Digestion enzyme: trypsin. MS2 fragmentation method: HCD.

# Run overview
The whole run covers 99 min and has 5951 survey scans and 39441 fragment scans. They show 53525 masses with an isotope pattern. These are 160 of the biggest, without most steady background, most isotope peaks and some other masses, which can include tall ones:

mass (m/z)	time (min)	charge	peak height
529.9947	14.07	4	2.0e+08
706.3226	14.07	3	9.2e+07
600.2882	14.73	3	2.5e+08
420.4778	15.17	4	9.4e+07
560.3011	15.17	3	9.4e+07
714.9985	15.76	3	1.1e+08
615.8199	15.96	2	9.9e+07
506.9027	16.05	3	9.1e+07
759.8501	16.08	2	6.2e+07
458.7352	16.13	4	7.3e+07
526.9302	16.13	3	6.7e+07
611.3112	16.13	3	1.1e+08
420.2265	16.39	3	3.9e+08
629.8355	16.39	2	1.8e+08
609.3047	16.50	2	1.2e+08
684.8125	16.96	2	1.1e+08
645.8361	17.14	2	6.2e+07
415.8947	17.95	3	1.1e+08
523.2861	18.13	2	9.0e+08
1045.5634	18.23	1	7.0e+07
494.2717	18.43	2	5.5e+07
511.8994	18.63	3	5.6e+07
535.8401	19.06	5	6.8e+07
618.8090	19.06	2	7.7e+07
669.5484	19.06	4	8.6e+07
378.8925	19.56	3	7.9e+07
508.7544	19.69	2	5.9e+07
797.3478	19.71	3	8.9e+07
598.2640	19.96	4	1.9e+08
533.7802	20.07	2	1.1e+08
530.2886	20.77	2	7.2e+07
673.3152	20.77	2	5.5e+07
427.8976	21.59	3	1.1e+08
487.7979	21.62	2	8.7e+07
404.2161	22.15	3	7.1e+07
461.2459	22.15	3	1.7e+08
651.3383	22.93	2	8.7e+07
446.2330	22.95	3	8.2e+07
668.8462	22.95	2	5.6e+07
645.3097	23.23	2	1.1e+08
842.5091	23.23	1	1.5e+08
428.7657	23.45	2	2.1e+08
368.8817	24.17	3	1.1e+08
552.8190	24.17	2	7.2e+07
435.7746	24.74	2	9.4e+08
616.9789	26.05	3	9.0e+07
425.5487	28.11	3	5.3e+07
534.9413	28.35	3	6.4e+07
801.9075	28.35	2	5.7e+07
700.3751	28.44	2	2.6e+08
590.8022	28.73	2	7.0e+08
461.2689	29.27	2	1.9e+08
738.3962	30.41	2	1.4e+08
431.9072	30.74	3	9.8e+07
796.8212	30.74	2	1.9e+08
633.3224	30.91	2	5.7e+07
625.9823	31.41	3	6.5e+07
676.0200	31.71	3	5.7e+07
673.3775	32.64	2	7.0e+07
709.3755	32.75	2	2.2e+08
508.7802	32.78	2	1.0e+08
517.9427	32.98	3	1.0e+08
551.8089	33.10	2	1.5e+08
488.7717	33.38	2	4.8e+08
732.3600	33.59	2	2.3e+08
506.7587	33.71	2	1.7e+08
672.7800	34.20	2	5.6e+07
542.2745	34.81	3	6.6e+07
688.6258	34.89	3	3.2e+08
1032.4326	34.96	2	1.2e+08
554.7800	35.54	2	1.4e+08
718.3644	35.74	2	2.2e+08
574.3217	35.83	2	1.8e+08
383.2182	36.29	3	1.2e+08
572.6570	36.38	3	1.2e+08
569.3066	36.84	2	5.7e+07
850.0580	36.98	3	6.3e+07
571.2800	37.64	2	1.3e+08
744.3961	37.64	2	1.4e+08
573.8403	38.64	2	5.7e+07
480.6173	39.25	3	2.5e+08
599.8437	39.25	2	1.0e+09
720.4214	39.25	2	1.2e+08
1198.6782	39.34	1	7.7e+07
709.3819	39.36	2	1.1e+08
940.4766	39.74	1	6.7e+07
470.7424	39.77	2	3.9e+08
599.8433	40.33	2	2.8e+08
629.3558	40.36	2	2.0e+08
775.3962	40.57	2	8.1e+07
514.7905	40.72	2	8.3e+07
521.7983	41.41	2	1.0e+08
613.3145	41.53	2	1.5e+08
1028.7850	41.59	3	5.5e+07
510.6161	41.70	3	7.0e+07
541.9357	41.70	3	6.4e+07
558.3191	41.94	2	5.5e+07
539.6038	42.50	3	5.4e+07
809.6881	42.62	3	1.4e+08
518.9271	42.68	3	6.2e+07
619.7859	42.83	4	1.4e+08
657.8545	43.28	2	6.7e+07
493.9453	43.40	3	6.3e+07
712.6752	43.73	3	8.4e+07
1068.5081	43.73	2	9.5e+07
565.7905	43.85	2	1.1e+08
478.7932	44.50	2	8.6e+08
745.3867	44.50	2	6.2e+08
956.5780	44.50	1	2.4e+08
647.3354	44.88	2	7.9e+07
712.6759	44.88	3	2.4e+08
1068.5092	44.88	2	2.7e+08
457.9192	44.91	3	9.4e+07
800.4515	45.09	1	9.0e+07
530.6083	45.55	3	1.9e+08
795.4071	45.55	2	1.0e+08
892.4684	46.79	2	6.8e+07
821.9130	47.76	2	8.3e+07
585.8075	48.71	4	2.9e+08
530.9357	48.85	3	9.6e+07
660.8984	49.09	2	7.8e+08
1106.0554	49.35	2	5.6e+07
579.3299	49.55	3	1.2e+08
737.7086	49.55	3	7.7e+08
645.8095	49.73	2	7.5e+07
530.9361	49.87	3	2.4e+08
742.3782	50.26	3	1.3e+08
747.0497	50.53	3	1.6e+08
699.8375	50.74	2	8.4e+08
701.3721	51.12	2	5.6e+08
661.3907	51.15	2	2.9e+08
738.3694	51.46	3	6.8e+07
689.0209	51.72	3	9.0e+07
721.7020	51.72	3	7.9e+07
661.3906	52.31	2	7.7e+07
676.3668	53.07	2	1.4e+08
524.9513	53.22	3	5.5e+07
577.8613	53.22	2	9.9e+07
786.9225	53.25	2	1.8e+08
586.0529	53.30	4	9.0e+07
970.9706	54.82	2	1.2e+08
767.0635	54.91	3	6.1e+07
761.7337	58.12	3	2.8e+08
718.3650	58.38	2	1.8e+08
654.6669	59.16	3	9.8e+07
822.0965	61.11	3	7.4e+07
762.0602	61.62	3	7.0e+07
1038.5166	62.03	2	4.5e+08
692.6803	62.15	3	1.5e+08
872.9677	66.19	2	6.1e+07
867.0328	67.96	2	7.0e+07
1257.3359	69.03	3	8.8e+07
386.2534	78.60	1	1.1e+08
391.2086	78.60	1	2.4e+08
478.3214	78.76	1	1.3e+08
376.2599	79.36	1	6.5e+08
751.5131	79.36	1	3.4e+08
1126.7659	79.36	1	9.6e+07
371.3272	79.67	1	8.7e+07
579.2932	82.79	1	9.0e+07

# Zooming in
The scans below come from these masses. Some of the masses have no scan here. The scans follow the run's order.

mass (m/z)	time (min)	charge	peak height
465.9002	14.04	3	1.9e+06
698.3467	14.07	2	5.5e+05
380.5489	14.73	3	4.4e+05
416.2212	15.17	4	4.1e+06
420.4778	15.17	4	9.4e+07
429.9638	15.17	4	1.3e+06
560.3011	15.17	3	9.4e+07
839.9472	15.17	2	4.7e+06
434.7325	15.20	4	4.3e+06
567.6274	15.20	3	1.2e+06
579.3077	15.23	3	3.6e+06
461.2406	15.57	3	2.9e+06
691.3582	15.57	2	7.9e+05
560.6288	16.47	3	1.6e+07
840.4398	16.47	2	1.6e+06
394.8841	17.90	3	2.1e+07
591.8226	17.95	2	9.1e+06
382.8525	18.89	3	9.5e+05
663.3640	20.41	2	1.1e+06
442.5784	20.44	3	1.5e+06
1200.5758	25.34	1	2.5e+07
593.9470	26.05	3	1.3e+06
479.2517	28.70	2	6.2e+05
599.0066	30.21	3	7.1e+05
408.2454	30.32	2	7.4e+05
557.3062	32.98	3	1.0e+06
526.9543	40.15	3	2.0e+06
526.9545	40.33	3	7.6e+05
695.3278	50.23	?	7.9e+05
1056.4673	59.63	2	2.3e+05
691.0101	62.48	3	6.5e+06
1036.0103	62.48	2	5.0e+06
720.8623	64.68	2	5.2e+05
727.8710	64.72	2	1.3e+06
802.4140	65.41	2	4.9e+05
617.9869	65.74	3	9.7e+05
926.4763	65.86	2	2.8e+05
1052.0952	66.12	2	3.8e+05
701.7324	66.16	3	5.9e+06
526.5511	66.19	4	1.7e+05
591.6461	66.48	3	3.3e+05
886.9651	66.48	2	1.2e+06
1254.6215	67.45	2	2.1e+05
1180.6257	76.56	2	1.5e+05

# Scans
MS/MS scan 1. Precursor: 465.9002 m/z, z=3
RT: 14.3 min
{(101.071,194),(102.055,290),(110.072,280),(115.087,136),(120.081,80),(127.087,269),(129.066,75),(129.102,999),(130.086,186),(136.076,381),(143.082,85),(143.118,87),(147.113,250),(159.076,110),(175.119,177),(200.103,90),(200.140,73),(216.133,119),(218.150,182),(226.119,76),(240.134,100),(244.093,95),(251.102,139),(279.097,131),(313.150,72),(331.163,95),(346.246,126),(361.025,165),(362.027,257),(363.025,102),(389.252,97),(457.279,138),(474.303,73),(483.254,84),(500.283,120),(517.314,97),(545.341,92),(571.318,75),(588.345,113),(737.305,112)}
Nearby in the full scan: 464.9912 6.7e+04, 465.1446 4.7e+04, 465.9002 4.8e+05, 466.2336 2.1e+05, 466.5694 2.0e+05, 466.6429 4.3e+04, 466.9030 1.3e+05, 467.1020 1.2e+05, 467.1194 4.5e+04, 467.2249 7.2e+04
First choice: SKDYAGDAAQK[Carbamyl]AK (0.85); or other (0.15)
Annotation: 101.071: Imm-Q; 129.102: y1-H2O; 130.086: y1-NH3; 136.076: Imm-Y; 147.113: y1; 200.140: y2-H2O; 216.133: b2; 218.150: y2; 244.093: AGD internal; 313.150: b3-H2O; 331.163: b3; 389.252: y3; 500.283: y4-NH3; 517.314: y4; 571.318: y5-NH3; 588.345: y5; 737.305: b7

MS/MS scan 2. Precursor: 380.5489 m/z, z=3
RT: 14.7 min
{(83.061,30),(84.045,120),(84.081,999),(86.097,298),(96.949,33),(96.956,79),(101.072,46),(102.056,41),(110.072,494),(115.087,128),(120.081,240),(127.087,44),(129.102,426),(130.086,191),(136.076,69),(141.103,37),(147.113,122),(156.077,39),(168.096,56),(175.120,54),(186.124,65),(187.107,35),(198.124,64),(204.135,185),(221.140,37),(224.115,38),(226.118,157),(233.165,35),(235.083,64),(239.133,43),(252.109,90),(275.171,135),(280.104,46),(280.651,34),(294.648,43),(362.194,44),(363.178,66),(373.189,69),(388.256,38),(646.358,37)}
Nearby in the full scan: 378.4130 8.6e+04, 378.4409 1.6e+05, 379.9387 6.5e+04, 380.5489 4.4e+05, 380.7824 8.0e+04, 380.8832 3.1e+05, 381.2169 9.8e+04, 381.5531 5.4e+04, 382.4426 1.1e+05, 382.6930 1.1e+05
First choice: KNHPQFLAGK (0.99)
Annotation: 84.045: Imm-Q-NH3; 84.081: Imm-K-NH3; 86.097: Imm-L/I; 101.072: Imm-Q; 110.072: Imm-H; 120.081: Imm-F; 129.102: y1-H2O; 130.086: y1-NH3; 147.113: y1; 186.124: y2-H2O; 187.107: y2-NH3; 204.135: y2; 224.115: NH-CO internal; 226.118: b2-NH3; 239.133: b4++; 252.109: NH internal; 275.171: y3; 294.648: b5-NH3++; 362.194: b3-H2O; 363.178: b3-NH3; 373.189: PQF internal; 388.256: y4; 646.358: y6-NH3

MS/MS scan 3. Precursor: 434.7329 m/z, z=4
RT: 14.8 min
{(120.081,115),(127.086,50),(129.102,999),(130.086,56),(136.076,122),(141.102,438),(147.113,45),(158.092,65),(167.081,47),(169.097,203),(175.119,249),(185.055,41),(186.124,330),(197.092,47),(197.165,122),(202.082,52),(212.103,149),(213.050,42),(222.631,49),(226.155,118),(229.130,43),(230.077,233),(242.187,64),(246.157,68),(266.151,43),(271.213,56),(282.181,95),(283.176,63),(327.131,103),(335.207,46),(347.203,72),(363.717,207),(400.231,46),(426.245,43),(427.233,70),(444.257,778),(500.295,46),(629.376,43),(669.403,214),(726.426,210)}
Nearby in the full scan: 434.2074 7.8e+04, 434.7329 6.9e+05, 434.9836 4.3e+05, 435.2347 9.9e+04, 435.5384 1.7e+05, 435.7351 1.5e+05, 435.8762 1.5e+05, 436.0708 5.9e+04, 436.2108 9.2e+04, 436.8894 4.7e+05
First choice: KIPNDNDNVPK[Carbamidomethyl]PTAR (0.80); or [Carbamidomethyl]-KIPNDNDNVPKPTAR (0.05); or other (0.15)
The doubt is over which residue is modified.
Annotation, taking the likeliest candidate: 158.092: y1-NH3; 175.119: y1; 222.631: y4++; 229.130: y2-NH3; 242.187: b2; 246.157: y2; 327.131: PND internal; 347.203: y3; 363.717: y6++; 426.245: y4-H2O; 427.233: y4-NH3; 444.257: y4; 629.376: y5; 726.426: y6

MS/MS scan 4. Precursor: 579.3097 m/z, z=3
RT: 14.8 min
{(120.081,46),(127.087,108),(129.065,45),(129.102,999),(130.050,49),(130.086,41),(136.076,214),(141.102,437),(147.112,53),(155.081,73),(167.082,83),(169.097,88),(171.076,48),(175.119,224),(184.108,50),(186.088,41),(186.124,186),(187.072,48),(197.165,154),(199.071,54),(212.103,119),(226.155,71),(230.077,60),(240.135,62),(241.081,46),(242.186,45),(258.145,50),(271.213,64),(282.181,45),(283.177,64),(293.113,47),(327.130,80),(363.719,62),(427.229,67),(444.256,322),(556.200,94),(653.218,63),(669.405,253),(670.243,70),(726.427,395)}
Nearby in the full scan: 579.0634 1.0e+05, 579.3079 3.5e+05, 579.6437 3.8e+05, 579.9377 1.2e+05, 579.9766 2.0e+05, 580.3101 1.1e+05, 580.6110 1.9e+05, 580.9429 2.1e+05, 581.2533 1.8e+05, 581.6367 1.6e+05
First choice: KIPNDNDNVPK[Carbamidomethyl]PTAR (0.35); or other (0.65)
Annotation: 175.119: y1; 242.186: b2; 327.130: PND internal; 363.719: y6++; 427.229: y4-NH3; 444.256: y4; 556.200: PNDND internal; 670.243: PNDNDN internal; 726.427: y6

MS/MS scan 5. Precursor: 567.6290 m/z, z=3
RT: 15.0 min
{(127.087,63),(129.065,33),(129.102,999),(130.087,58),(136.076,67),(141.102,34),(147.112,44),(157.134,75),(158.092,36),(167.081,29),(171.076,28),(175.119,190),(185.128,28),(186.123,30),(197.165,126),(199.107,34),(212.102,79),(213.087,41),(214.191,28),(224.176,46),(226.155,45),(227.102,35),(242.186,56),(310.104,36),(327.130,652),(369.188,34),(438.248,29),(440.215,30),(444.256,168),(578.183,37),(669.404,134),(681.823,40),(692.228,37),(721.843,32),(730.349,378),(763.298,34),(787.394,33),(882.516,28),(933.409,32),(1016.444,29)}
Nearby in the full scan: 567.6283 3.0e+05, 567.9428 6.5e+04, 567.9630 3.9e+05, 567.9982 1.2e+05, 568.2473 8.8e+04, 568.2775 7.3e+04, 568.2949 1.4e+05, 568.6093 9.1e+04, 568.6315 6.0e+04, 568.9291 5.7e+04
First choice: KIPNDNDNVPKPTAR and a sodium ion in place of a proton (+21.982 Da), position not fixed by the fragments (0.90)
Annotation: 158.092: y1-NH3; 175.119: y1; 214.191: a2; 224.176: b2-H2O; 242.186: b2; 444.256: y4; 578.183: PND[Cation:Na]ND internal; 669.404: y6; 681.823: y12++; 692.228: PND[Cation:Na]NDN internal; 721.843: y13-NH3++; 730.349: y13++; 882.516: y8; 933.409: b8

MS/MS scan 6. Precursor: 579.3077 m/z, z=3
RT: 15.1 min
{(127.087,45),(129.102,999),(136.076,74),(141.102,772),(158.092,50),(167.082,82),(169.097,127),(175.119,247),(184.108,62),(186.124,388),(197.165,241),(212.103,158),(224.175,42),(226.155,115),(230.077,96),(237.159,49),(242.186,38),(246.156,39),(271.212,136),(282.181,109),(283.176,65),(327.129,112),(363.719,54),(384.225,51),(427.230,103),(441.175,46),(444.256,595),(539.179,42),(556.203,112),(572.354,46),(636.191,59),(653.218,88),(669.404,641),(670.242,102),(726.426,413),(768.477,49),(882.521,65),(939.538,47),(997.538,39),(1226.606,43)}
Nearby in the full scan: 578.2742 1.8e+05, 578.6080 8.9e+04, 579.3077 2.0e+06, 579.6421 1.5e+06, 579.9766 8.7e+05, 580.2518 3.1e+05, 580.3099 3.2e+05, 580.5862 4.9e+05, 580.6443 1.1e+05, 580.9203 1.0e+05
Relative to scan 5, this peptide measures about 35.04 Da heavier. Shared peaks include that scan's y1, y4, y6 and y8.
First choice: [Carbamidomethyl]-KIPNDNDNVPKPTAR (0.55); or K[Carbamidomethyl]IPNDNDNVPKPTAR (0.15); or other (0.30)
The doubt is over which residue is modified.
Annotation, taking the likeliest candidate: 141.102: b2-H2O++; 158.092: y1-NH3; 175.119: y1; 184.108: PN-CO internal; 186.124: b1; 212.103: PN internal; 226.155: PK internal; 230.077: ND internal; 246.156: y2; 271.212: a2; 282.181: b2-NH3; 327.129: PND internal; 427.230: y4-NH3; 441.175: PNDN internal; 444.256: y4; 556.203: PNDND internal; 572.354: y5; 669.404: y6; 670.242: PNDNDN internal; 768.477: y7; 882.521: y8; 997.538: y9; 1226.606: y11

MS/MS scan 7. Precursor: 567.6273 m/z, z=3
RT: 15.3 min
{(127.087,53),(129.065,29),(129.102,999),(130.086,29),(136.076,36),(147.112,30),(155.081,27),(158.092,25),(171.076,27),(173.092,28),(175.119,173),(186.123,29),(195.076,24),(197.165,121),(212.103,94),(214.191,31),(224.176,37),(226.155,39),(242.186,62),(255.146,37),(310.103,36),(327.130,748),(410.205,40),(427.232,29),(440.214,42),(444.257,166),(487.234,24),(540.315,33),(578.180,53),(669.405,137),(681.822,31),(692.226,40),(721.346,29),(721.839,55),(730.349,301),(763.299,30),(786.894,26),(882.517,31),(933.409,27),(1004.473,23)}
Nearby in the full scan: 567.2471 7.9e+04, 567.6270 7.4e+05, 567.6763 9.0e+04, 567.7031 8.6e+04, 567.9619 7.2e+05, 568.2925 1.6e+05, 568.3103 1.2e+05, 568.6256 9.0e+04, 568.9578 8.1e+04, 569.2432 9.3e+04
The same precursor as scan 5 and at about the same time. Recurring here: that scan's b2, b8, y1, y4, y6, y8, y12++ and y13++.
First choice: KIPNDNDNVPKPTAR plus a sodium ion in place of a proton (+21.982 Da), site not determined (0.90)
Annotation: 158.092: y1-NH3; 175.119: y1; 214.191: a2; 224.176: b2-H2O; 242.186: b2; 427.232: y4-NH3; 444.257: y4; 487.234: y13+++; 578.180: PND[Cation:Na]ND internal; 669.405: y6; 681.822: y12++; 692.226: PND[Cation:Na]NDN internal; 721.346: y13-H2O++; 721.839: y13-NH3++; 730.349: y13++; 786.894: y14++; 882.517: y8; 933.409: b8

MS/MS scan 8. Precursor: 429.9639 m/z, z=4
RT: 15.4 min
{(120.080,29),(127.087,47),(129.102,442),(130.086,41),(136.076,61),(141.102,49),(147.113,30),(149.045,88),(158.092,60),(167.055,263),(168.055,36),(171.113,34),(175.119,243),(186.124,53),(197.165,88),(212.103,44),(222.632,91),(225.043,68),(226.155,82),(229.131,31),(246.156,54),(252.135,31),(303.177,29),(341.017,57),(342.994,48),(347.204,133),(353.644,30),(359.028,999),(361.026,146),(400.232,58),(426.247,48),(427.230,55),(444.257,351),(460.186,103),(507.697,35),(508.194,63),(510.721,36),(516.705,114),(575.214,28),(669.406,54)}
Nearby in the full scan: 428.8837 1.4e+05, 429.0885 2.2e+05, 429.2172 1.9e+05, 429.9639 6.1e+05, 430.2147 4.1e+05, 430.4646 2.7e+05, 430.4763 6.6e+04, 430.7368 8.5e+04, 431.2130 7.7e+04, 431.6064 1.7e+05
First choice: KIPNDNDNVPKPTAR, carrying a calcium ion in place of two protons (+37.947 Da) at an undetermined site (0.40); or other (0.60)
Annotation: 158.092: y1-NH3; 175.119: y1; 222.632: y4++; 229.131: y2-NH3; 246.156: y2; 347.204: y3; 426.247: y4-H2O; 427.230: y4-NH3; 444.257: y4; 669.406: y6

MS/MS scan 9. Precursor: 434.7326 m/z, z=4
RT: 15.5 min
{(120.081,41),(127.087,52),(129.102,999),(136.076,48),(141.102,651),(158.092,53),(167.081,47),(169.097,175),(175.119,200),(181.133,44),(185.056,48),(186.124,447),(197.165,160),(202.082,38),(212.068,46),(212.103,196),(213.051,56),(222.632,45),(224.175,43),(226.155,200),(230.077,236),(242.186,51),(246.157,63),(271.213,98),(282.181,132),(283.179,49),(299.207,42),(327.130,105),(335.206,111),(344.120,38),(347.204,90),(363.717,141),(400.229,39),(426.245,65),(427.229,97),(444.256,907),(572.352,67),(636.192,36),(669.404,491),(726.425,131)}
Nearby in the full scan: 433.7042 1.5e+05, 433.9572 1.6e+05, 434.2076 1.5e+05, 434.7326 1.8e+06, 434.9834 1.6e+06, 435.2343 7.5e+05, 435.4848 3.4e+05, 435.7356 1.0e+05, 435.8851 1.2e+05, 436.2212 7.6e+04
First choice: K[Carbamidomethyl]IPNDNDNVPKPTAR (0.40); or [Carbamidomethyl]-KIPNDNDNVPKPTAR (0.40); or other (0.20)
The doubt is over which residue is modified.
Annotation, taking the likeliest candidate: 141.102: b2-H2O++; 158.092: y1-NH3; 175.119: y1; 202.082: ND-CO internal; 212.103: PN internal; 222.632: y4++; 226.155: PK internal; 230.077: ND internal; 246.157: y2; 271.213: a2; 282.181: b2-NH3; 299.207: b2; 327.130: PND internal; 335.206: y6++; 344.120: NDN internal; 347.204: y3; 426.245: y4-H2O; 427.229: y4-NH3; 444.256: y4; 572.352: y5; 669.404: y6

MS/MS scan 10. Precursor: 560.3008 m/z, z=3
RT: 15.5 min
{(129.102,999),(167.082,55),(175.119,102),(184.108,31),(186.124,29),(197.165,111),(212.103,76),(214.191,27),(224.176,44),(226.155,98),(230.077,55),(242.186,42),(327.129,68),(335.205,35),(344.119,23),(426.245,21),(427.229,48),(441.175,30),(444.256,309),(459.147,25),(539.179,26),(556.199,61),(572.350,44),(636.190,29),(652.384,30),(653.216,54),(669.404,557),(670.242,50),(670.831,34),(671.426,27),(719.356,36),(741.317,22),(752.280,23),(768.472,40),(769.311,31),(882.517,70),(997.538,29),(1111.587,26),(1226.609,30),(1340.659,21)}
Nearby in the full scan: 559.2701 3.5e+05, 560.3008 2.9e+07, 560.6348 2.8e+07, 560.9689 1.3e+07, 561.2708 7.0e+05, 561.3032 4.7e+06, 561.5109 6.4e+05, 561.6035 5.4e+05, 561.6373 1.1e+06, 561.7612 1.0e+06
Against scan 7, this peptide measures about 21.98 Da lighter. Recurring here: that scan's b2, y1, y4, y6 and y8. Shifted by that mass, divided by the ion's charge: scan 7's y12++ to 670.831, y13++ to 719.356.
First choice: KIPNDNDNVPKPTAR (0.99)
Annotation: 175.119: y1; 184.108: PN-CO internal; 212.103: PN internal; 214.191: a2; 224.176: b2-H2O; 226.155: PK internal; 230.077: ND internal; 242.186: b2; 327.129: PND internal; 335.205: y6++; 344.119: NDN internal; 426.245: y4-H2O; 427.229: y4-NH3; 441.175: PNDN internal; 444.256: y4; 459.147: NDND internal; 556.199: PNDND internal; 572.350: y5; 652.384: y6-NH3; 669.404: y6; 670.242: PNDNDN internal; 670.831: y12++; 719.356: y13++; 768.472: y7; 882.517: y8; 997.538: y9; 1111.587: y10; 1226.609: y11; 1340.659: y12

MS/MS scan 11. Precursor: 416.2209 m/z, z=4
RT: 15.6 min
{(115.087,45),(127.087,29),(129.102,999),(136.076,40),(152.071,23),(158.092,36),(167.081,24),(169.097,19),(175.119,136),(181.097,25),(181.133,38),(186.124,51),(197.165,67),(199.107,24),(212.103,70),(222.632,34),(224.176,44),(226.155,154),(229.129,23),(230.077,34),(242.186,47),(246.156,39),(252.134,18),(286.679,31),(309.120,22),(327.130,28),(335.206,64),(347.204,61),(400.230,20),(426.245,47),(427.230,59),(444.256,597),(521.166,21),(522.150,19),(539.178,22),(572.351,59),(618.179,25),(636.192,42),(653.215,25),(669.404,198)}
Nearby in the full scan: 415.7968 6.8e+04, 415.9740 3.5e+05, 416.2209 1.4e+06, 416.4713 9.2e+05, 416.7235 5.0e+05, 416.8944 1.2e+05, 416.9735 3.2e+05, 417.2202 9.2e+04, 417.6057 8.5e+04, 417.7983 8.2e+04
First choice: KIPN[Ammonia-loss]DNDNVPKPTAR (0.25); or KIPNDNDN[Ammonia-loss]VPKPTAR (0.25); or KIPNDN[Ammonia-loss]DNVPKPTAR (0.25); or other (0.25)
The doubt is over which residue is modified.
Annotation, taking the likeliest candidate: 158.092: y1-NH3; 175.119: y1; 181.097: PT-H2O internal; 199.107: PT internal; 222.632: y4++; 224.176: b2-H2O; 226.155: PK internal; 229.129: y2-NH3; 230.077: DN internal; 242.186: b2; 246.156: y2; 286.679: y5++; 335.206: y6++; 347.204: y3; 426.245: y4-H2O; 427.230: y4-NH3; 444.256: y4; 572.351: y5; 653.215: PN[Ammonia-loss]DNDN internal; 669.404: y6

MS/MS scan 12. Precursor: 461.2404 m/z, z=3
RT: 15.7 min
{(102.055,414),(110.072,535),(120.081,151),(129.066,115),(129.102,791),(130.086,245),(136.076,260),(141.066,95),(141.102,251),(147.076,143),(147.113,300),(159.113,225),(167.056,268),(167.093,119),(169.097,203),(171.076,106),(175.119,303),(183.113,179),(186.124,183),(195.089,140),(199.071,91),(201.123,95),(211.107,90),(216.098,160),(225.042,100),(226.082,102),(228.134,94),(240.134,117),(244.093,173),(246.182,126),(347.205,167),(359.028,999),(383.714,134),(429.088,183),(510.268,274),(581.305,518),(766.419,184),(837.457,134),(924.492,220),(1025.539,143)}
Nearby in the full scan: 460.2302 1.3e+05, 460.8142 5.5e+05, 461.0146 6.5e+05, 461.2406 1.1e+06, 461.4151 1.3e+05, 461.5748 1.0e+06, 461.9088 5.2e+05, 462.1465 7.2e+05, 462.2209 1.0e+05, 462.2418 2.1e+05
First choice: INETSAK[Carbamidomethyl]AYATR (0.90)
Annotation: 102.055: Imm-E; 136.076: Imm-Y; 175.119: y1; 211.107: b2-NH3; 228.134: b2; 347.205: y3; 383.714: y6++; 510.268: y4; 581.305: y5; 766.419: y6; 837.457: y7; 924.492: y8; 1025.539: y9

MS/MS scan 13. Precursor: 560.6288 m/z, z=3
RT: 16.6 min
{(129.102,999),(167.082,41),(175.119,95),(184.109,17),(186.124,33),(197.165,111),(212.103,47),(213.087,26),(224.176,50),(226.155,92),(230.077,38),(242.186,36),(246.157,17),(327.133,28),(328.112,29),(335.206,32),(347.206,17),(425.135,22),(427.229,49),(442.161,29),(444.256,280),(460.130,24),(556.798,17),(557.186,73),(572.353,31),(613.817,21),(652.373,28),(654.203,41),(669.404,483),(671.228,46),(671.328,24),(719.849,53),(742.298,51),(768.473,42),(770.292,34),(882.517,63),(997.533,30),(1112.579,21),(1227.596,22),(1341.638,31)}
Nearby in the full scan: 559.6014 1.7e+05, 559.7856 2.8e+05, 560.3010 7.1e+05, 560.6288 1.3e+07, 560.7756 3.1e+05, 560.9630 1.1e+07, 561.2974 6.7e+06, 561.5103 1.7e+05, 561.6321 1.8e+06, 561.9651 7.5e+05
Relative to scan 10, the neutral mass is about 0.98 Da heavier. Recurring here: scan 10's b2, y1, y4, y5, y6, y6++, y7 and y8. Moved by the same mass, divided by the ion's charge: that scan's y10 to 1112.579, y11 to 1227.596, y12 to 1341.638, y12++ to 671.328, y13++ to 719.849.
First choice: KIPNDN[Deamidated]DNVPKPTAR (0.90); or KIPN[Deamidated]DNDNVPKPTAR (0.05)
The doubt is over which residue is modified.
Annotation, taking the likeliest candidate: 175.119: y1; 184.109: PN-CO internal; 212.103: PN internal; 224.176: b2-H2O; 226.155: PK internal; 230.077: ND internal; 242.186: b2; 246.157: y2; 327.133: PND internal; 335.206: y6++; 347.206: y3; 427.229: y4-NH3; 444.256: y4; 460.130: NDN[Deamidated]D internal; 557.186: PNDN[Deamidated]D internal; 572.353: y5; 652.373: y6-NH3; 669.404: y6; 671.228: PNDN[Deamidated]DN internal; 671.328: y12++; 719.849: y13++; 768.473: y7; 882.517: y8; 1112.579: y10; 1227.596: y11; 1341.638: y12

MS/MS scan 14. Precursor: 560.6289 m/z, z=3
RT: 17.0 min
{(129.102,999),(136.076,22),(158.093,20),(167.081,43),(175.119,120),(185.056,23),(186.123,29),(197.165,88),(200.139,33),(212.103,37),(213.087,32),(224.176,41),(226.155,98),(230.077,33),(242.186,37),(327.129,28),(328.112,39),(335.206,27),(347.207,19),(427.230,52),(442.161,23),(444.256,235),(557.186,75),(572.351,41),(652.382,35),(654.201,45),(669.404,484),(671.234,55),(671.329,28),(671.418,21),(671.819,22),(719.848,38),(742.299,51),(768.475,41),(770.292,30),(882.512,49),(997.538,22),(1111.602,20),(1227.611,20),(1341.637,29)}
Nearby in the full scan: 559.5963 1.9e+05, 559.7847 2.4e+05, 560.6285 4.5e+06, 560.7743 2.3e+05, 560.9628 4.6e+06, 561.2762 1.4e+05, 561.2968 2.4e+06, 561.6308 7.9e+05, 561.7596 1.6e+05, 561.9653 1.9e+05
First choice: KIPNDN[Deamidated]DNVPKPTAR (0.50); or KIPN[Deamidated]DNDNVPKPTAR (0.45)
The doubt is over which residue is modified.
Annotation, taking the likeliest candidate: 158.093: y1-NH3; 175.119: y1; 212.103: PN internal; 224.176: b2-H2O; 226.155: PK internal; 230.077: ND internal; 242.186: b2; 327.129: PND internal; 335.206: y6++; 347.207: y3; 427.230: y4-NH3; 444.256: y4; 557.186: PNDN[Deamidated]D internal; 572.351: y5; 652.382: y6-NH3; 669.404: y6; 671.329: y12++; 719.848: y13++; 768.475: y7; 882.512: y8; 997.538: y9; 1341.637: y12

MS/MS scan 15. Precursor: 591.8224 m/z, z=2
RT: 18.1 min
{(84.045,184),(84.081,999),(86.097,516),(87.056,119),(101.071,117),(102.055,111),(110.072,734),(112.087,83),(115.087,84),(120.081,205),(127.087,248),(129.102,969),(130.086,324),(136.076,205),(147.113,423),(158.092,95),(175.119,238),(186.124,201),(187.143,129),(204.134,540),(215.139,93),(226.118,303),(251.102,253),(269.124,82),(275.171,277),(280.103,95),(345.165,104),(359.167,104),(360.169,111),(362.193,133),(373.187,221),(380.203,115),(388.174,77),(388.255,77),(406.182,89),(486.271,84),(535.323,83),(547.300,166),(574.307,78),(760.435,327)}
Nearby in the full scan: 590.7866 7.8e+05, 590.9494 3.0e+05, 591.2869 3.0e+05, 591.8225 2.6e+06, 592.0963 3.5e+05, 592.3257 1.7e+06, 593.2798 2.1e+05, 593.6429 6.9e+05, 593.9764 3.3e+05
Compared with scan 2, the neutral mass is about 43.01 Da heavier. The peaks in common include scan 2's y1, y2, y3 and y4.
First choice: K[Carbamyl]NHPQFLAGK (0.90)
Annotation: 84.045: Imm-Q-NH3; 84.081: Imm-K-NH3; 86.097: Imm-L/I; 87.056: Imm-N; 101.071: Imm-Q; 110.072: Imm-H; 120.081: Imm-F; 129.102: y1-H2O; 130.086: y1-NH3; 147.113: y1; 186.124: y2-H2O; 204.134: y2; 269.124: b2-NH3; 275.171: y3; 373.187: PQF internal; 388.255: y4; 406.182: b3-NH3; 486.271: PQFL internal; 535.323: y5; 760.435: y7

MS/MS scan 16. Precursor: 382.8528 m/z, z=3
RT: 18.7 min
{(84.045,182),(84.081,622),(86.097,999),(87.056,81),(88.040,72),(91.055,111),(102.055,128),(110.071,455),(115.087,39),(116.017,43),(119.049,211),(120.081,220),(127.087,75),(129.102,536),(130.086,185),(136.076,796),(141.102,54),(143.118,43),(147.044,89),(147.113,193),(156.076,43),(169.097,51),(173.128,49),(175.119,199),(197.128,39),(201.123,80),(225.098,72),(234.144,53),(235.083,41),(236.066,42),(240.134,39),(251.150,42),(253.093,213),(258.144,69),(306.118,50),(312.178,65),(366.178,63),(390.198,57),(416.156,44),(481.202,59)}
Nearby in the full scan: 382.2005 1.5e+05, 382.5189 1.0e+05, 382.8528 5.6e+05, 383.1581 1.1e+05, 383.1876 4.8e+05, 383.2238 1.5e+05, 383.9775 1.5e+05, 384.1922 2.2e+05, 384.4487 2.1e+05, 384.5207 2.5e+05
First choice: YDHIDINEK (0.90)
Annotation: 84.045: Imm-E-H2O; 84.081: Imm-K-NH3; 86.097: Imm-L/I; 87.056: Imm-N; 88.040: Imm-D; 102.055: Imm-E; 110.071: Imm-H; 129.102: y1-H2O; 130.086: y1-NH3; 136.076: Imm-Y; 147.113: y1; 225.098: DH-CO internal; 251.150: HI internal; 253.093: DH internal; 258.144: y2-H2O; 366.178: DHI internal; 390.198: y3; 416.156: b3; 481.202: DHID internal

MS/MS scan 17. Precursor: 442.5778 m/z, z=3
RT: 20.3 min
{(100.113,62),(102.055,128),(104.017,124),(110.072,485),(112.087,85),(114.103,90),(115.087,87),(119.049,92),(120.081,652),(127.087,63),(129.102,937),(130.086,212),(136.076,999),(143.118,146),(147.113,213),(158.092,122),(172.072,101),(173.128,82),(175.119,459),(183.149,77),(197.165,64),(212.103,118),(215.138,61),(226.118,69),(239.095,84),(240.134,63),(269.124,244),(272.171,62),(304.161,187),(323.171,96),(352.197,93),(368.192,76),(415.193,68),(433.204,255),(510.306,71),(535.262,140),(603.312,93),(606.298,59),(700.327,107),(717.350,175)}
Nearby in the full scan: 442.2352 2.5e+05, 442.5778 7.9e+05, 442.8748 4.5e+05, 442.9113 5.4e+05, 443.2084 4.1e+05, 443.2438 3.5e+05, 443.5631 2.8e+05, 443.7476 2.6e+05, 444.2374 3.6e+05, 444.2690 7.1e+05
First choice: KIPNGVNGIEER (0.90); or KIPNGVNGLEER (0.05)
The I/L forms fit the peaks equally well.
Annotation, taking the likeliest candidate: 102.055: Imm-E; 112.087: Imm-R-NH3; 158.092: y1-NH3; 175.119: y1; 269.124: PNG internal; 304.161: y2; 368.192: PNGV internal; 415.193: y3-H2O; 433.204: y3; 510.306: b5; 603.312: y5; 700.327: y6-NH3; 717.350: y6

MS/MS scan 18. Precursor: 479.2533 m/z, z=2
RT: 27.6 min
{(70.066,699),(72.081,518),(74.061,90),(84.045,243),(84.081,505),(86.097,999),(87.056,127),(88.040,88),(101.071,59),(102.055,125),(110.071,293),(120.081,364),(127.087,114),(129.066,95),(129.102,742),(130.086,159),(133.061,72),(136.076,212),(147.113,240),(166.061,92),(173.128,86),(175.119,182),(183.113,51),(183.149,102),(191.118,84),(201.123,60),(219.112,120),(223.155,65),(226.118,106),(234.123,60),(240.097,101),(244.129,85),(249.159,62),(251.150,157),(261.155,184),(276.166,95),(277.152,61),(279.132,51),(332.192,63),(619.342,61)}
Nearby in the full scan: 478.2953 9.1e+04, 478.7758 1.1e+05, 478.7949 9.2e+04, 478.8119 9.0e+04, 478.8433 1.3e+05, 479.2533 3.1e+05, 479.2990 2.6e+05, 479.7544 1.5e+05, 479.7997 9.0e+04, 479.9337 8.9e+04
First choice: [Gln->pyro-Glu]-QQVTLETR (0.95)
Annotation: 72.081: Imm-V; 74.061: Imm-T; 84.045: a1; 86.097: Imm-L/I; 101.071: Imm-Q; 102.055: Imm-E; 175.119: y1; 240.097: b2; 276.166: y2; 619.342: y5

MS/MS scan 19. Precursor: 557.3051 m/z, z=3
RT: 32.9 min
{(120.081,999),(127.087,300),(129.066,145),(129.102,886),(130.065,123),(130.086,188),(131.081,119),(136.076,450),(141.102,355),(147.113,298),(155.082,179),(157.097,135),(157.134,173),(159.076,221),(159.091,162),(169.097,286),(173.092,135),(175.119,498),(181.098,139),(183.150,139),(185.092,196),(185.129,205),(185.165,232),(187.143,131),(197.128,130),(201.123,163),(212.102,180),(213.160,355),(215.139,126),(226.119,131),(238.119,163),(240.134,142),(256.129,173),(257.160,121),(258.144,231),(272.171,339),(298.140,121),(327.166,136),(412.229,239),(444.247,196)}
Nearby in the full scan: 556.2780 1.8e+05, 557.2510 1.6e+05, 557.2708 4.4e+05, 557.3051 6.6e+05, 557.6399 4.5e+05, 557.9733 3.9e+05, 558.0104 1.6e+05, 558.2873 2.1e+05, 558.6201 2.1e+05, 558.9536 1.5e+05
First choice: APSAATATGFLK[Carbamyl]VHQK (0.30); or other (0.70)
Annotation: 120.081: Imm-F; 129.102: y1-H2O; 130.086: y1-NH3; 141.102: a2; 147.113: y1; 169.097: b2; 238.119: b3-H2O; 256.129: b3; 257.160: y2-H2O; 258.144: y2-NH3; 327.166: b4; 412.229: y3

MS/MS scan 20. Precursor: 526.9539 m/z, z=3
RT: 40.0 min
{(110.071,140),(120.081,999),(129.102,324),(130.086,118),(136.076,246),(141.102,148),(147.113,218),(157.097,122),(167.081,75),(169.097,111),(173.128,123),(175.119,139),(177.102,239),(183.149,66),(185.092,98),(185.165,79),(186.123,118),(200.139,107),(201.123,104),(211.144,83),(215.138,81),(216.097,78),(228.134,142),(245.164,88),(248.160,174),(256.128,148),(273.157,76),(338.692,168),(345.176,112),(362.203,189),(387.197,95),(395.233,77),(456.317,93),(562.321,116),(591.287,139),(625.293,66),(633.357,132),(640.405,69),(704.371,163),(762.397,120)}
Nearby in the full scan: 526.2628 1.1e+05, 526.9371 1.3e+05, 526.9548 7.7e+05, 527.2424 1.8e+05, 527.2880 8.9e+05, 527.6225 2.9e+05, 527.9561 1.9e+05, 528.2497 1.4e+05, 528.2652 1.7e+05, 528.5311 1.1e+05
First choice: [Carbamyl]-AFSKNILEASLNTK (0.45); or AFSK[Carbamyl]NILEASLNTK (0.40)
The doubt is over which residue is modified.
Annotation, taking the likeliest candidate: 120.081: Imm-F; 129.102: y1-H2O; 130.086: y1-NH3; 147.113: y1; 173.128: SL-CO internal; 200.139: NI-CO internal; 201.123: SL internal; 216.097: NT internal; 228.134: NI internal; 248.160: y2; 345.176: y3-NH3; 362.203: y3; 562.321: y5; 591.287: b5; 633.357: y6; 704.371: b6; 762.397: y7

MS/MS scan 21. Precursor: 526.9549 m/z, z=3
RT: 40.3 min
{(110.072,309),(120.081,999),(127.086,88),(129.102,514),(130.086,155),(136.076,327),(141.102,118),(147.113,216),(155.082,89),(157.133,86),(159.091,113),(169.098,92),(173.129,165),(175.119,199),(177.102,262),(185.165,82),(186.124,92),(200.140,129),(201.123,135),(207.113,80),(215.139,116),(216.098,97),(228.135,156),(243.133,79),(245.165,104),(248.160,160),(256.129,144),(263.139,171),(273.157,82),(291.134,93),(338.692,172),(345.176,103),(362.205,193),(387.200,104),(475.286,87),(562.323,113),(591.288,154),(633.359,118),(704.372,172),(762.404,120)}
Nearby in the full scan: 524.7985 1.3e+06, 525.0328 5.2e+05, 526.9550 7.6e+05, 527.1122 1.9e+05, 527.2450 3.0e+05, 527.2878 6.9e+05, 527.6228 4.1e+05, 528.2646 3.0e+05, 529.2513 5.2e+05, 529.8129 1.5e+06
First choice: [Carbamyl]-AFSKNILEASLNTK (0.60); or AFSK[Carbamyl]NILEASLNTK (0.30)
The doubt is over which residue is modified.
Annotation, taking the likeliest candidate: 120.081: Imm-F; 129.102: y1-H2O; 130.086: y1-NH3; 147.113: y1; 248.160: y2; 345.176: y3-NH3; 362.205: y3; 475.286: y4; 562.323: y5; 591.288: b5; 633.359: y6; 704.372: b6; 762.404: y7

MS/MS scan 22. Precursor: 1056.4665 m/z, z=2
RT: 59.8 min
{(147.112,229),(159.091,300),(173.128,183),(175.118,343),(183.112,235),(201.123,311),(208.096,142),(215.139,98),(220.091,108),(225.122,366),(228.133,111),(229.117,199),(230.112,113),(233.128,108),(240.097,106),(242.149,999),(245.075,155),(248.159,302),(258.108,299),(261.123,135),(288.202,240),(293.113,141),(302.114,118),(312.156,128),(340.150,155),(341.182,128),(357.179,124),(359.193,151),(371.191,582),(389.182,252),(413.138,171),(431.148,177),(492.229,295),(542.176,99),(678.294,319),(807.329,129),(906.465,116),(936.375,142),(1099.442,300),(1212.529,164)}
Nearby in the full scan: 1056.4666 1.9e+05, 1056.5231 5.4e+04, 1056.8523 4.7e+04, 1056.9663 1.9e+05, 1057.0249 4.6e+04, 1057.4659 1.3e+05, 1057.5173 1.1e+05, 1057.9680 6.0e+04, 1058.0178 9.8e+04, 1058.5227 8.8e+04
First choice: LQEVEDWLYEEGEDETK (0.99)
Annotation: 147.112: y1; 159.091: Imm-W; 201.123: EV-CO internal; 225.122: b2-NH3; 229.117: EV internal; 230.112: QE-CO internal; 240.097: QE-H2O internal; 242.149: b2; 245.075: ED internal; 248.159: y2; 258.108: QE internal; 293.113: YE internal; 302.114: DW internal; 359.193: y3-H2O; 371.191: b3; 492.229: y4; 678.294: y6; 807.329: y7; 936.375: y8; 1099.442: y9; 1212.529: y10

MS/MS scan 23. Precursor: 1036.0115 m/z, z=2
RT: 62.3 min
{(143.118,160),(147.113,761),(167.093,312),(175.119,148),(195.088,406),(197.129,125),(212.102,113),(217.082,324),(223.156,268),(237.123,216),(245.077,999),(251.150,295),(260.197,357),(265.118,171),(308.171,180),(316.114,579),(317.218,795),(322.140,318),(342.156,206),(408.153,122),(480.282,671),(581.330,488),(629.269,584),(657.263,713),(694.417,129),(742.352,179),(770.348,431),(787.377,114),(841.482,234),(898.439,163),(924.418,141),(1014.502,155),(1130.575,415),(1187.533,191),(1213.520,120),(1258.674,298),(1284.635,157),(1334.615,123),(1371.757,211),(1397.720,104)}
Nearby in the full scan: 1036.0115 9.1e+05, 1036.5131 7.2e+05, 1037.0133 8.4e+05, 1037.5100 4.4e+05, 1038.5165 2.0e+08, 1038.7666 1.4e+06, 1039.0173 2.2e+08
First choice: DEAFGHLK[Carbamyl]SSDFLTYGLK (0.90)
Annotation: 147.113: y1; 167.093: GH-CO internal; 195.088: GH internal; 217.082: a2; 223.156: HL-CO internal; 237.123: TY-CO internal; 245.077: b2; 251.150: HL internal; 260.197: y2; 265.118: TY internal; 308.171: GHL internal; 316.114: b3; 317.218: y3; 322.140: TYG internal; 342.156: FGH internal; 480.282: y4; 581.330: y5; 629.269: a6; 657.263: b6; 694.417: y6; 742.352: a7; 770.348: b7; 841.482: y7; 924.418: b8-NH3; 1130.575: y10; 1213.520: b11-NH3; 1397.720: y12-NH3

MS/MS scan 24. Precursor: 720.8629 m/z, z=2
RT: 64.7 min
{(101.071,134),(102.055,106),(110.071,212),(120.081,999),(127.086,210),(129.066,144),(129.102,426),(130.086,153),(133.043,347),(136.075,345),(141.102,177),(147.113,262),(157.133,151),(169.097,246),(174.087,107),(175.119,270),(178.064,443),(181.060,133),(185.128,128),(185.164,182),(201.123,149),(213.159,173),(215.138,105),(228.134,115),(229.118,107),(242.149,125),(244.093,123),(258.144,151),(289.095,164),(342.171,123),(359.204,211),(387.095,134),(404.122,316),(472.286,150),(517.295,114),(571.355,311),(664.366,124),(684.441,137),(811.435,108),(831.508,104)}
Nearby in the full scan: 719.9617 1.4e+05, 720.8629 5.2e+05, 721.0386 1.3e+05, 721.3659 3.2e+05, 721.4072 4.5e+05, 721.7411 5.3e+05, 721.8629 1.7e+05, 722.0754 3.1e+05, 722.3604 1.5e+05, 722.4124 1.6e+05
First choice: C[Carbamidomethyl]QDLLFFGALEK (0.99)
Annotation: 101.071: Imm-Q; 102.055: Imm-E; 120.081: Imm-F; 129.102: y1-H2O; 130.086: y1-NH3; 133.043: a1; 147.113: y1; 242.149: GAL internal; 258.144: y2-H2O; 289.095: b2; 387.095: b3-NH3; 404.122: b3; 517.295: y5; 664.366: y6; 811.435: y7

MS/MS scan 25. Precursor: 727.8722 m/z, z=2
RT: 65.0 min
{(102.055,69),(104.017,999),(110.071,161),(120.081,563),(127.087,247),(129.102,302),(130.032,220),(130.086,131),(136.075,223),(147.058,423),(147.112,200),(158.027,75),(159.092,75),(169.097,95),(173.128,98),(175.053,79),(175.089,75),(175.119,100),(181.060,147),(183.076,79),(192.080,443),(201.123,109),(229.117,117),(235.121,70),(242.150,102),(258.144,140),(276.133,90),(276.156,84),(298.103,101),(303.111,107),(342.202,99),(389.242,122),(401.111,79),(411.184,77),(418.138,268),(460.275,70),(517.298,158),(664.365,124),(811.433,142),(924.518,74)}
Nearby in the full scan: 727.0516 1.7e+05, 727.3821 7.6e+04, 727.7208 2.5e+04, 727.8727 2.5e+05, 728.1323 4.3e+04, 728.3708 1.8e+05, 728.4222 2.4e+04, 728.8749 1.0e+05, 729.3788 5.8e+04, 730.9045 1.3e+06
Relative to scan 24, the neutral mass is about 14.02 Da heavier. The peaks in common include scan 24's y1, y5, y6 and y7. Moved by the same mass: scan 24's b2 to 303.111, b3 to 418.138.
First choice: C[Propionamide]QDLLFFGALEK (0.75); or other (0.25)
Annotation: 102.055: Imm-E; 120.081: Imm-F; 129.102: y1-H2O; 130.086: y1-NH3; 147.058: a1; 147.112: y1; 242.150: GAL internal; 258.144: y2-H2O; 276.133: FGA internal; 276.156: y2; 303.111: b2; 342.202: DLL internal; 389.242: y3; 401.111: b3-NH3; 418.138: b3; 460.275: y4; 517.298: y5; 664.365: y6; 811.433: y7; 924.518: y8

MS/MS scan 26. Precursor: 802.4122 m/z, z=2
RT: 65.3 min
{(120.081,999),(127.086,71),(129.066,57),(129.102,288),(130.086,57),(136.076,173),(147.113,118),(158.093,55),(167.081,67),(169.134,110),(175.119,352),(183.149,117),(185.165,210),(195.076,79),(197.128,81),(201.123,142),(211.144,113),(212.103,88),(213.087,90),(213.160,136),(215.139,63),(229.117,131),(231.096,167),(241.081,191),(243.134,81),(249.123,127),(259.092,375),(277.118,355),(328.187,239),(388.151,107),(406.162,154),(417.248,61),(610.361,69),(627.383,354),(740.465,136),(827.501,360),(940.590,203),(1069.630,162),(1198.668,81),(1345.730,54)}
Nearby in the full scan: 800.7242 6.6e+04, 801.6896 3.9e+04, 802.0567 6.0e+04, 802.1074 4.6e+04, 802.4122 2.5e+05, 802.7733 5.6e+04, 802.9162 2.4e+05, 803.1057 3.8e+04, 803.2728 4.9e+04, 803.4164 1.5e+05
First choice: EEFEELSLPILER (0.90); or EEFEEISIPILER (0.05)
The I/L forms fit the peaks equally well.
Annotation, taking the likeliest candidate: 120.081: Imm-F; 158.093: y1-NH3; 175.119: y1; 183.149: LP-CO internal; 201.123: LS internal; 211.144: LP internal; 215.139: EL-CO internal; 231.096: a2; 241.081: b2-H2O; 243.134: EL internal; 249.123: EF-CO internal; 259.092: b2; 277.118: EF internal; 388.151: b3-H2O; 406.162: b3; 417.248: y3; 610.361: y5-NH3; 627.383: y5; 740.465: y6; 827.501: y7; 940.590: y8; 1069.630: y9; 1198.668: y10; 1345.730: y11

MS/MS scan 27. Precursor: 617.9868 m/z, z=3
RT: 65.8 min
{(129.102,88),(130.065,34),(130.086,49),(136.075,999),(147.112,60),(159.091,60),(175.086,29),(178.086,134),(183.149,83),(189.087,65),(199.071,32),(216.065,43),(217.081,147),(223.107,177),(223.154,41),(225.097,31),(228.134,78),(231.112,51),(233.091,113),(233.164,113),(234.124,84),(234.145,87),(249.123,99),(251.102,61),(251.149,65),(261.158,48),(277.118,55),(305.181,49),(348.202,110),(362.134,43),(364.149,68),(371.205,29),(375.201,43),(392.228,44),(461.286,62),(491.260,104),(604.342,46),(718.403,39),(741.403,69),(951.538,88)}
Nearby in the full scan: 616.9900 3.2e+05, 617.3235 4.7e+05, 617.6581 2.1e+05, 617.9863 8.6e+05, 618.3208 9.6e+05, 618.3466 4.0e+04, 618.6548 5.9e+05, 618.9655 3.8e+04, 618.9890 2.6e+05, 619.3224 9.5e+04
First choice: YSEFINFPIHIWASK (0.99)
Annotation: 129.102: y1-H2O; 130.086: y1-NH3; 136.075: Imm-Y; 147.112: y1; 159.091: Imm-W; 189.087: SE-CO internal; 199.071: SE-H2O internal; 217.081: SE internal; 223.107: a2; 223.154: IH-CO internal; 228.134: IN internal; 233.091: b2-H2O; 233.164: FI-CO internal; 234.145: y2; 249.123: EF-CO internal; 251.102: b2; 251.149: IH internal; 261.158: FI internal; 277.118: EF internal; 305.181: y3; 348.202: PIH internal; 362.134: b3-H2O; 364.149: SEF internal; 371.205: y6++; 375.201: FIN internal; 461.286: PIHI internal; 491.260: y4; 604.342: y5; 718.403: PIHIWA internal; 741.403: y6; 951.538: y8

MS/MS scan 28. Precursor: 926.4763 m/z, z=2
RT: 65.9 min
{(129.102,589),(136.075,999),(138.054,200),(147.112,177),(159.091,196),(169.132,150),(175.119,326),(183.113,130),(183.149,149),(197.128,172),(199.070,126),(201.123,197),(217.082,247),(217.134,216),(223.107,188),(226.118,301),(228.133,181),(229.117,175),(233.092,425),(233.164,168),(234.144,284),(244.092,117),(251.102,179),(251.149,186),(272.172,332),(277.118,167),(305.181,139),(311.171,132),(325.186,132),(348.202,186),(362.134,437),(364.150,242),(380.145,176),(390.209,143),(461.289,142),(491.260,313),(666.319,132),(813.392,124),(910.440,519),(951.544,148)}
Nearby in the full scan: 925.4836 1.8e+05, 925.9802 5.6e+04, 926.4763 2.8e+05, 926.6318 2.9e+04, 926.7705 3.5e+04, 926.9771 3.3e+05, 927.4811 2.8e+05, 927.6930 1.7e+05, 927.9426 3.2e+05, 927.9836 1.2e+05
The same neutral mass as scan 27, in a different charge state and at about the same time. The peaks in common include scan 27's b2, y1, y2, y3, y4 and y8.
First choice: YSEFINFPIHIWASK (0.99)
Annotation: 129.102: y1-H2O; 136.075: Imm-Y; 147.112: y1; 159.091: Imm-W; 223.107: a2; 233.092: b2-H2O; 234.144: y2; 251.102: b2; 305.181: y3; 348.202: PIH internal; 362.134: b3-H2O; 364.150: SEF internal; 380.145: b3; 461.289: PIHI internal; 491.260: y4; 951.544: y8

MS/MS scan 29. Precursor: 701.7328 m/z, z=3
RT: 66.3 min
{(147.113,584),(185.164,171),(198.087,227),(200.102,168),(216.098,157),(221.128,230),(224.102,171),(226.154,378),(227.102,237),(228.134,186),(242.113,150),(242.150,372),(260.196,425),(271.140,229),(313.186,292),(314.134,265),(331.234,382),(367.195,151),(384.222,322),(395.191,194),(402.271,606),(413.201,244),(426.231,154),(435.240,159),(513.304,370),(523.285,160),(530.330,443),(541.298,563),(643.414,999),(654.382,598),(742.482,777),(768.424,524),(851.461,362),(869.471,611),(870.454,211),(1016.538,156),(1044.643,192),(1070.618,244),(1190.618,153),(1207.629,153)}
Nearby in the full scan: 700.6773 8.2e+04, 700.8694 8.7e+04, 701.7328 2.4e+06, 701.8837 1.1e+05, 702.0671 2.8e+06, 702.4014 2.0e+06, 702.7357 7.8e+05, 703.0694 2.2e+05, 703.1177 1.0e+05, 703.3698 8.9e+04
First choice: KPESVLNTFSSK[Carbamyl]VLQAALK (0.90)
Annotation: 147.113: y1; 198.087: NT-H2O internal; 200.102: QA internal; 216.098: NT internal; 226.154: b2; 227.102: PE internal; 228.134: LN internal; 242.150: LQ internal; 260.196: y2; 271.140: QAA internal; 313.186: LQA internal; 314.134: PES internal; 331.234: y3; 384.222: LQAA internal; 402.271: y4; 413.201: PESV internal; 426.231: b8-H2O++; 435.240: b8++; 513.304: y5-NH3; 523.285: b5-H2O; 530.330: y5; 541.298: b5; 643.414: y6; 654.382: b6; 742.482: y7; 768.424: b7; 851.461: b15++; 869.471: b8; 1016.538: b9; 1070.618: y10-NH3

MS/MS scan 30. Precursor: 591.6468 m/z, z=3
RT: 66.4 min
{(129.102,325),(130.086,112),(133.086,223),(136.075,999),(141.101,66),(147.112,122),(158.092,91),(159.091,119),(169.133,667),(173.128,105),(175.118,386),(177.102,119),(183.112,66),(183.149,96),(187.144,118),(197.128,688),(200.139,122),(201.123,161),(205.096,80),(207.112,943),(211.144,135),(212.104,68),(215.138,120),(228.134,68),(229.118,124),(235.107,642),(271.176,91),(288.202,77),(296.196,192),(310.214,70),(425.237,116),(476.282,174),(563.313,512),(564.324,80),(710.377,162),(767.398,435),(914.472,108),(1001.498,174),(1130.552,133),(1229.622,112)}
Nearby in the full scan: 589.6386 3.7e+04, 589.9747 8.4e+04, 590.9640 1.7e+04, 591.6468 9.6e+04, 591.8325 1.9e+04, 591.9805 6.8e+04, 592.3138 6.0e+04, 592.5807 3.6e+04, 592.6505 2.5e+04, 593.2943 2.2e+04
First choice: AYLPVVESFGFSSTLR (0.99)
Annotation: 136.075: Imm-Y; 158.092: y1-NH3; 169.133: PV-CO internal; 175.118: y1; 177.102: FG-CO internal; 183.149: LP-CO internal; 187.144: TL-CO internal; 197.128: PV internal; 201.123: VE-CO internal; 205.096: FG internal; 207.112: a2; 211.144: LP internal; 215.138: TL internal; 229.118: VE internal; 235.107: b2; 271.176: y2-NH3; 288.202: y2; 296.196: PVV internal; 310.214: LPV internal; 425.237: PVVE internal; 476.282: y4; 563.313: y5; 710.377: y6; 767.398: y7; 914.472: y8; 1001.498: y9; 1130.552: y10; 1229.622: y11

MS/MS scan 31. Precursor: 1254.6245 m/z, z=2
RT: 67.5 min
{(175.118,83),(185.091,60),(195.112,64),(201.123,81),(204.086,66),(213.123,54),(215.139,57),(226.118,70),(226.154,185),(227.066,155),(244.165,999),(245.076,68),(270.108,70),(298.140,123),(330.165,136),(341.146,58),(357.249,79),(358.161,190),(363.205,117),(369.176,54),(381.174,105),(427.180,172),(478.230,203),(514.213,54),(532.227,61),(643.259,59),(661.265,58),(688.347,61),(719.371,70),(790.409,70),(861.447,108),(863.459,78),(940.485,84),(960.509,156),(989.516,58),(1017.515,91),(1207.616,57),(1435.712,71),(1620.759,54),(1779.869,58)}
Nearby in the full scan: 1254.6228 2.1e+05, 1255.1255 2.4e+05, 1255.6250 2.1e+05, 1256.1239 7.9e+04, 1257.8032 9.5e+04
First choice: [Acetyl]-SDLSSPPPADQLAAVTLDSDEIPK (0.45); or [Acetyl]-SDISSPPPADQLAAVTLDSDEIPK (0.45)
The I/L forms fit the peaks equally well.
Annotation, taking the likeliest candidate: 185.091: SP internal; 195.112: PP internal; 201.123: LS internal; 215.139: TL internal; 226.154: y2-H2O; 227.066: b2-H2O; 244.165: y2; 245.076: b2; 330.165: a3; 357.249: y3; 358.161: b3; 363.205: PPPA internal; 369.176: SSPP internal; 381.174: PPAD internal; 427.180: b4-H2O; 478.230: PPPAD internal; 514.213: b5-H2O; 532.227: b5; 688.347: y6; 940.485: y18++; 1017.515: y9

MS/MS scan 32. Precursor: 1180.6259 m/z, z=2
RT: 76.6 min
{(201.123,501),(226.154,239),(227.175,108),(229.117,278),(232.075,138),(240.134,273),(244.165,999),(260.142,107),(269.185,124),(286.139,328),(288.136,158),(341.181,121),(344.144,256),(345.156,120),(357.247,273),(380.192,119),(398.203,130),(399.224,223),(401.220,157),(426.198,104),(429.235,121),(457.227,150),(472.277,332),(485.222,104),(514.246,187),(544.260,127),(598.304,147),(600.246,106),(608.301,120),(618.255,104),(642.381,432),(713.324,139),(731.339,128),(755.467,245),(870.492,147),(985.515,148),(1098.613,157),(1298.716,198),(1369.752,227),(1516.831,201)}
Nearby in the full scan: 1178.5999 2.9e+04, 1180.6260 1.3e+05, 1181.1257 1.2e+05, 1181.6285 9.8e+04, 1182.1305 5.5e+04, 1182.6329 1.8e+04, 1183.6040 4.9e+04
First choice: unidentified

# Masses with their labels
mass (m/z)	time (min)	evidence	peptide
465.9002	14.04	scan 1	SKDYAGDAAQK[Carbamyl]AK
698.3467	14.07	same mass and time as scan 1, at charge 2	SKDYAGDAAQK[Carbamyl]AK
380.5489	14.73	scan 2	KNHPQFLAGK
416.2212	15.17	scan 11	KIPN[Ammonia-loss]DNDNVPKPTAR (only a guess)
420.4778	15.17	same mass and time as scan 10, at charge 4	KIPNDNDNVPKPTAR
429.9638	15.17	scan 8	KIPNDNDNVPKPTAR, carrying a calcium ion in place of two protons (+37.947 Da) at an undetermined site (only a guess)
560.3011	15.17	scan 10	KIPNDNDNVPKPTAR
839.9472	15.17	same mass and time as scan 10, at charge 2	KIPNDNDNVPKPTAR
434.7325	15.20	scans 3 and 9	KIPNDNDNVPK[Carbamidomethyl]PTAR (site uncertain)
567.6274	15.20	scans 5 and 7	KIPNDNDNVPKPTAR + a sodium ion in place of a proton (+21.982 Da) (site open)
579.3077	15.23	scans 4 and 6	[Carbamidomethyl]-KIPNDNDNVPKPTAR (uncertain)
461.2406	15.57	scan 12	INETSAK[Carbamidomethyl]AYATR
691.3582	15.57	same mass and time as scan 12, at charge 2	INETSAK[Carbamidomethyl]AYATR
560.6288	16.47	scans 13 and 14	KIPNDN[Deamidated]DNVPKPTAR (site uncertain)
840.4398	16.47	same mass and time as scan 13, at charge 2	KIPNDN[Deamidated]DNVPKPTAR (site uncertain)
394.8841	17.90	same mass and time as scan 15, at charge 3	K[Carbamyl]NHPQFLAGK
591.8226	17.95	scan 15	K[Carbamyl]NHPQFLAGK
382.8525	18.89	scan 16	YDHIDINEK
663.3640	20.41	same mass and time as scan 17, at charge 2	KIPNGVNGIEER
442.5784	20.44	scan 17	KIPNGVNGIEER
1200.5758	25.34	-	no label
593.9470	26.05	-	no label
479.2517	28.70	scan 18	[Gln->pyro-Glu]-QQVTLETR
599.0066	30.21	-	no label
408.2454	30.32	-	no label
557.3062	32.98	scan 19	APSAATATGFLK[Carbamyl]VHQK (only a guess)
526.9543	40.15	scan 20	[Carbamyl]-AFSKNILEASLNTK (site uncertain)
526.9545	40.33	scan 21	[Carbamyl]-AFSKNILEASLNTK (site uncertain)
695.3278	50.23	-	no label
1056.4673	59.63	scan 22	LQEVEDWLYEEGEDETK
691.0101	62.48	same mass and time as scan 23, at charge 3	DEAFGHLK[Carbamyl]SSDFLTYGLK
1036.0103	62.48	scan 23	DEAFGHLK[Carbamyl]SSDFLTYGLK
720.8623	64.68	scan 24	C[Carbamidomethyl]QDLLFFGALEK
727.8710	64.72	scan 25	C[Propionamide]QDLLFFGALEK (uncertain)
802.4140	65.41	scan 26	EEFEELSLPILER
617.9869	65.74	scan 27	YSEFINFPIHIWASK
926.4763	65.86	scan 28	YSEFINFPIHIWASK
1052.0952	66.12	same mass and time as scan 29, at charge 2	KPESVLNTFSSK[Carbamyl]VLQAALK
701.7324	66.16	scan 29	KPESVLNTFSSK[Carbamyl]VLQAALK
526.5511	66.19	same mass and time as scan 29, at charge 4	KPESVLNTFSSK[Carbamyl]VLQAALK
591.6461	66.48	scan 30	AYLPVVESFGFSSTLR
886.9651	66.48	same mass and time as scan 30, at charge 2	AYLPVVESFGFSSTLR
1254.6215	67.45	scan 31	[Acetyl]-SDLSSPPPADQLAAVTLDSDEIPK (I or L uncertain)
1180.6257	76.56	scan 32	no label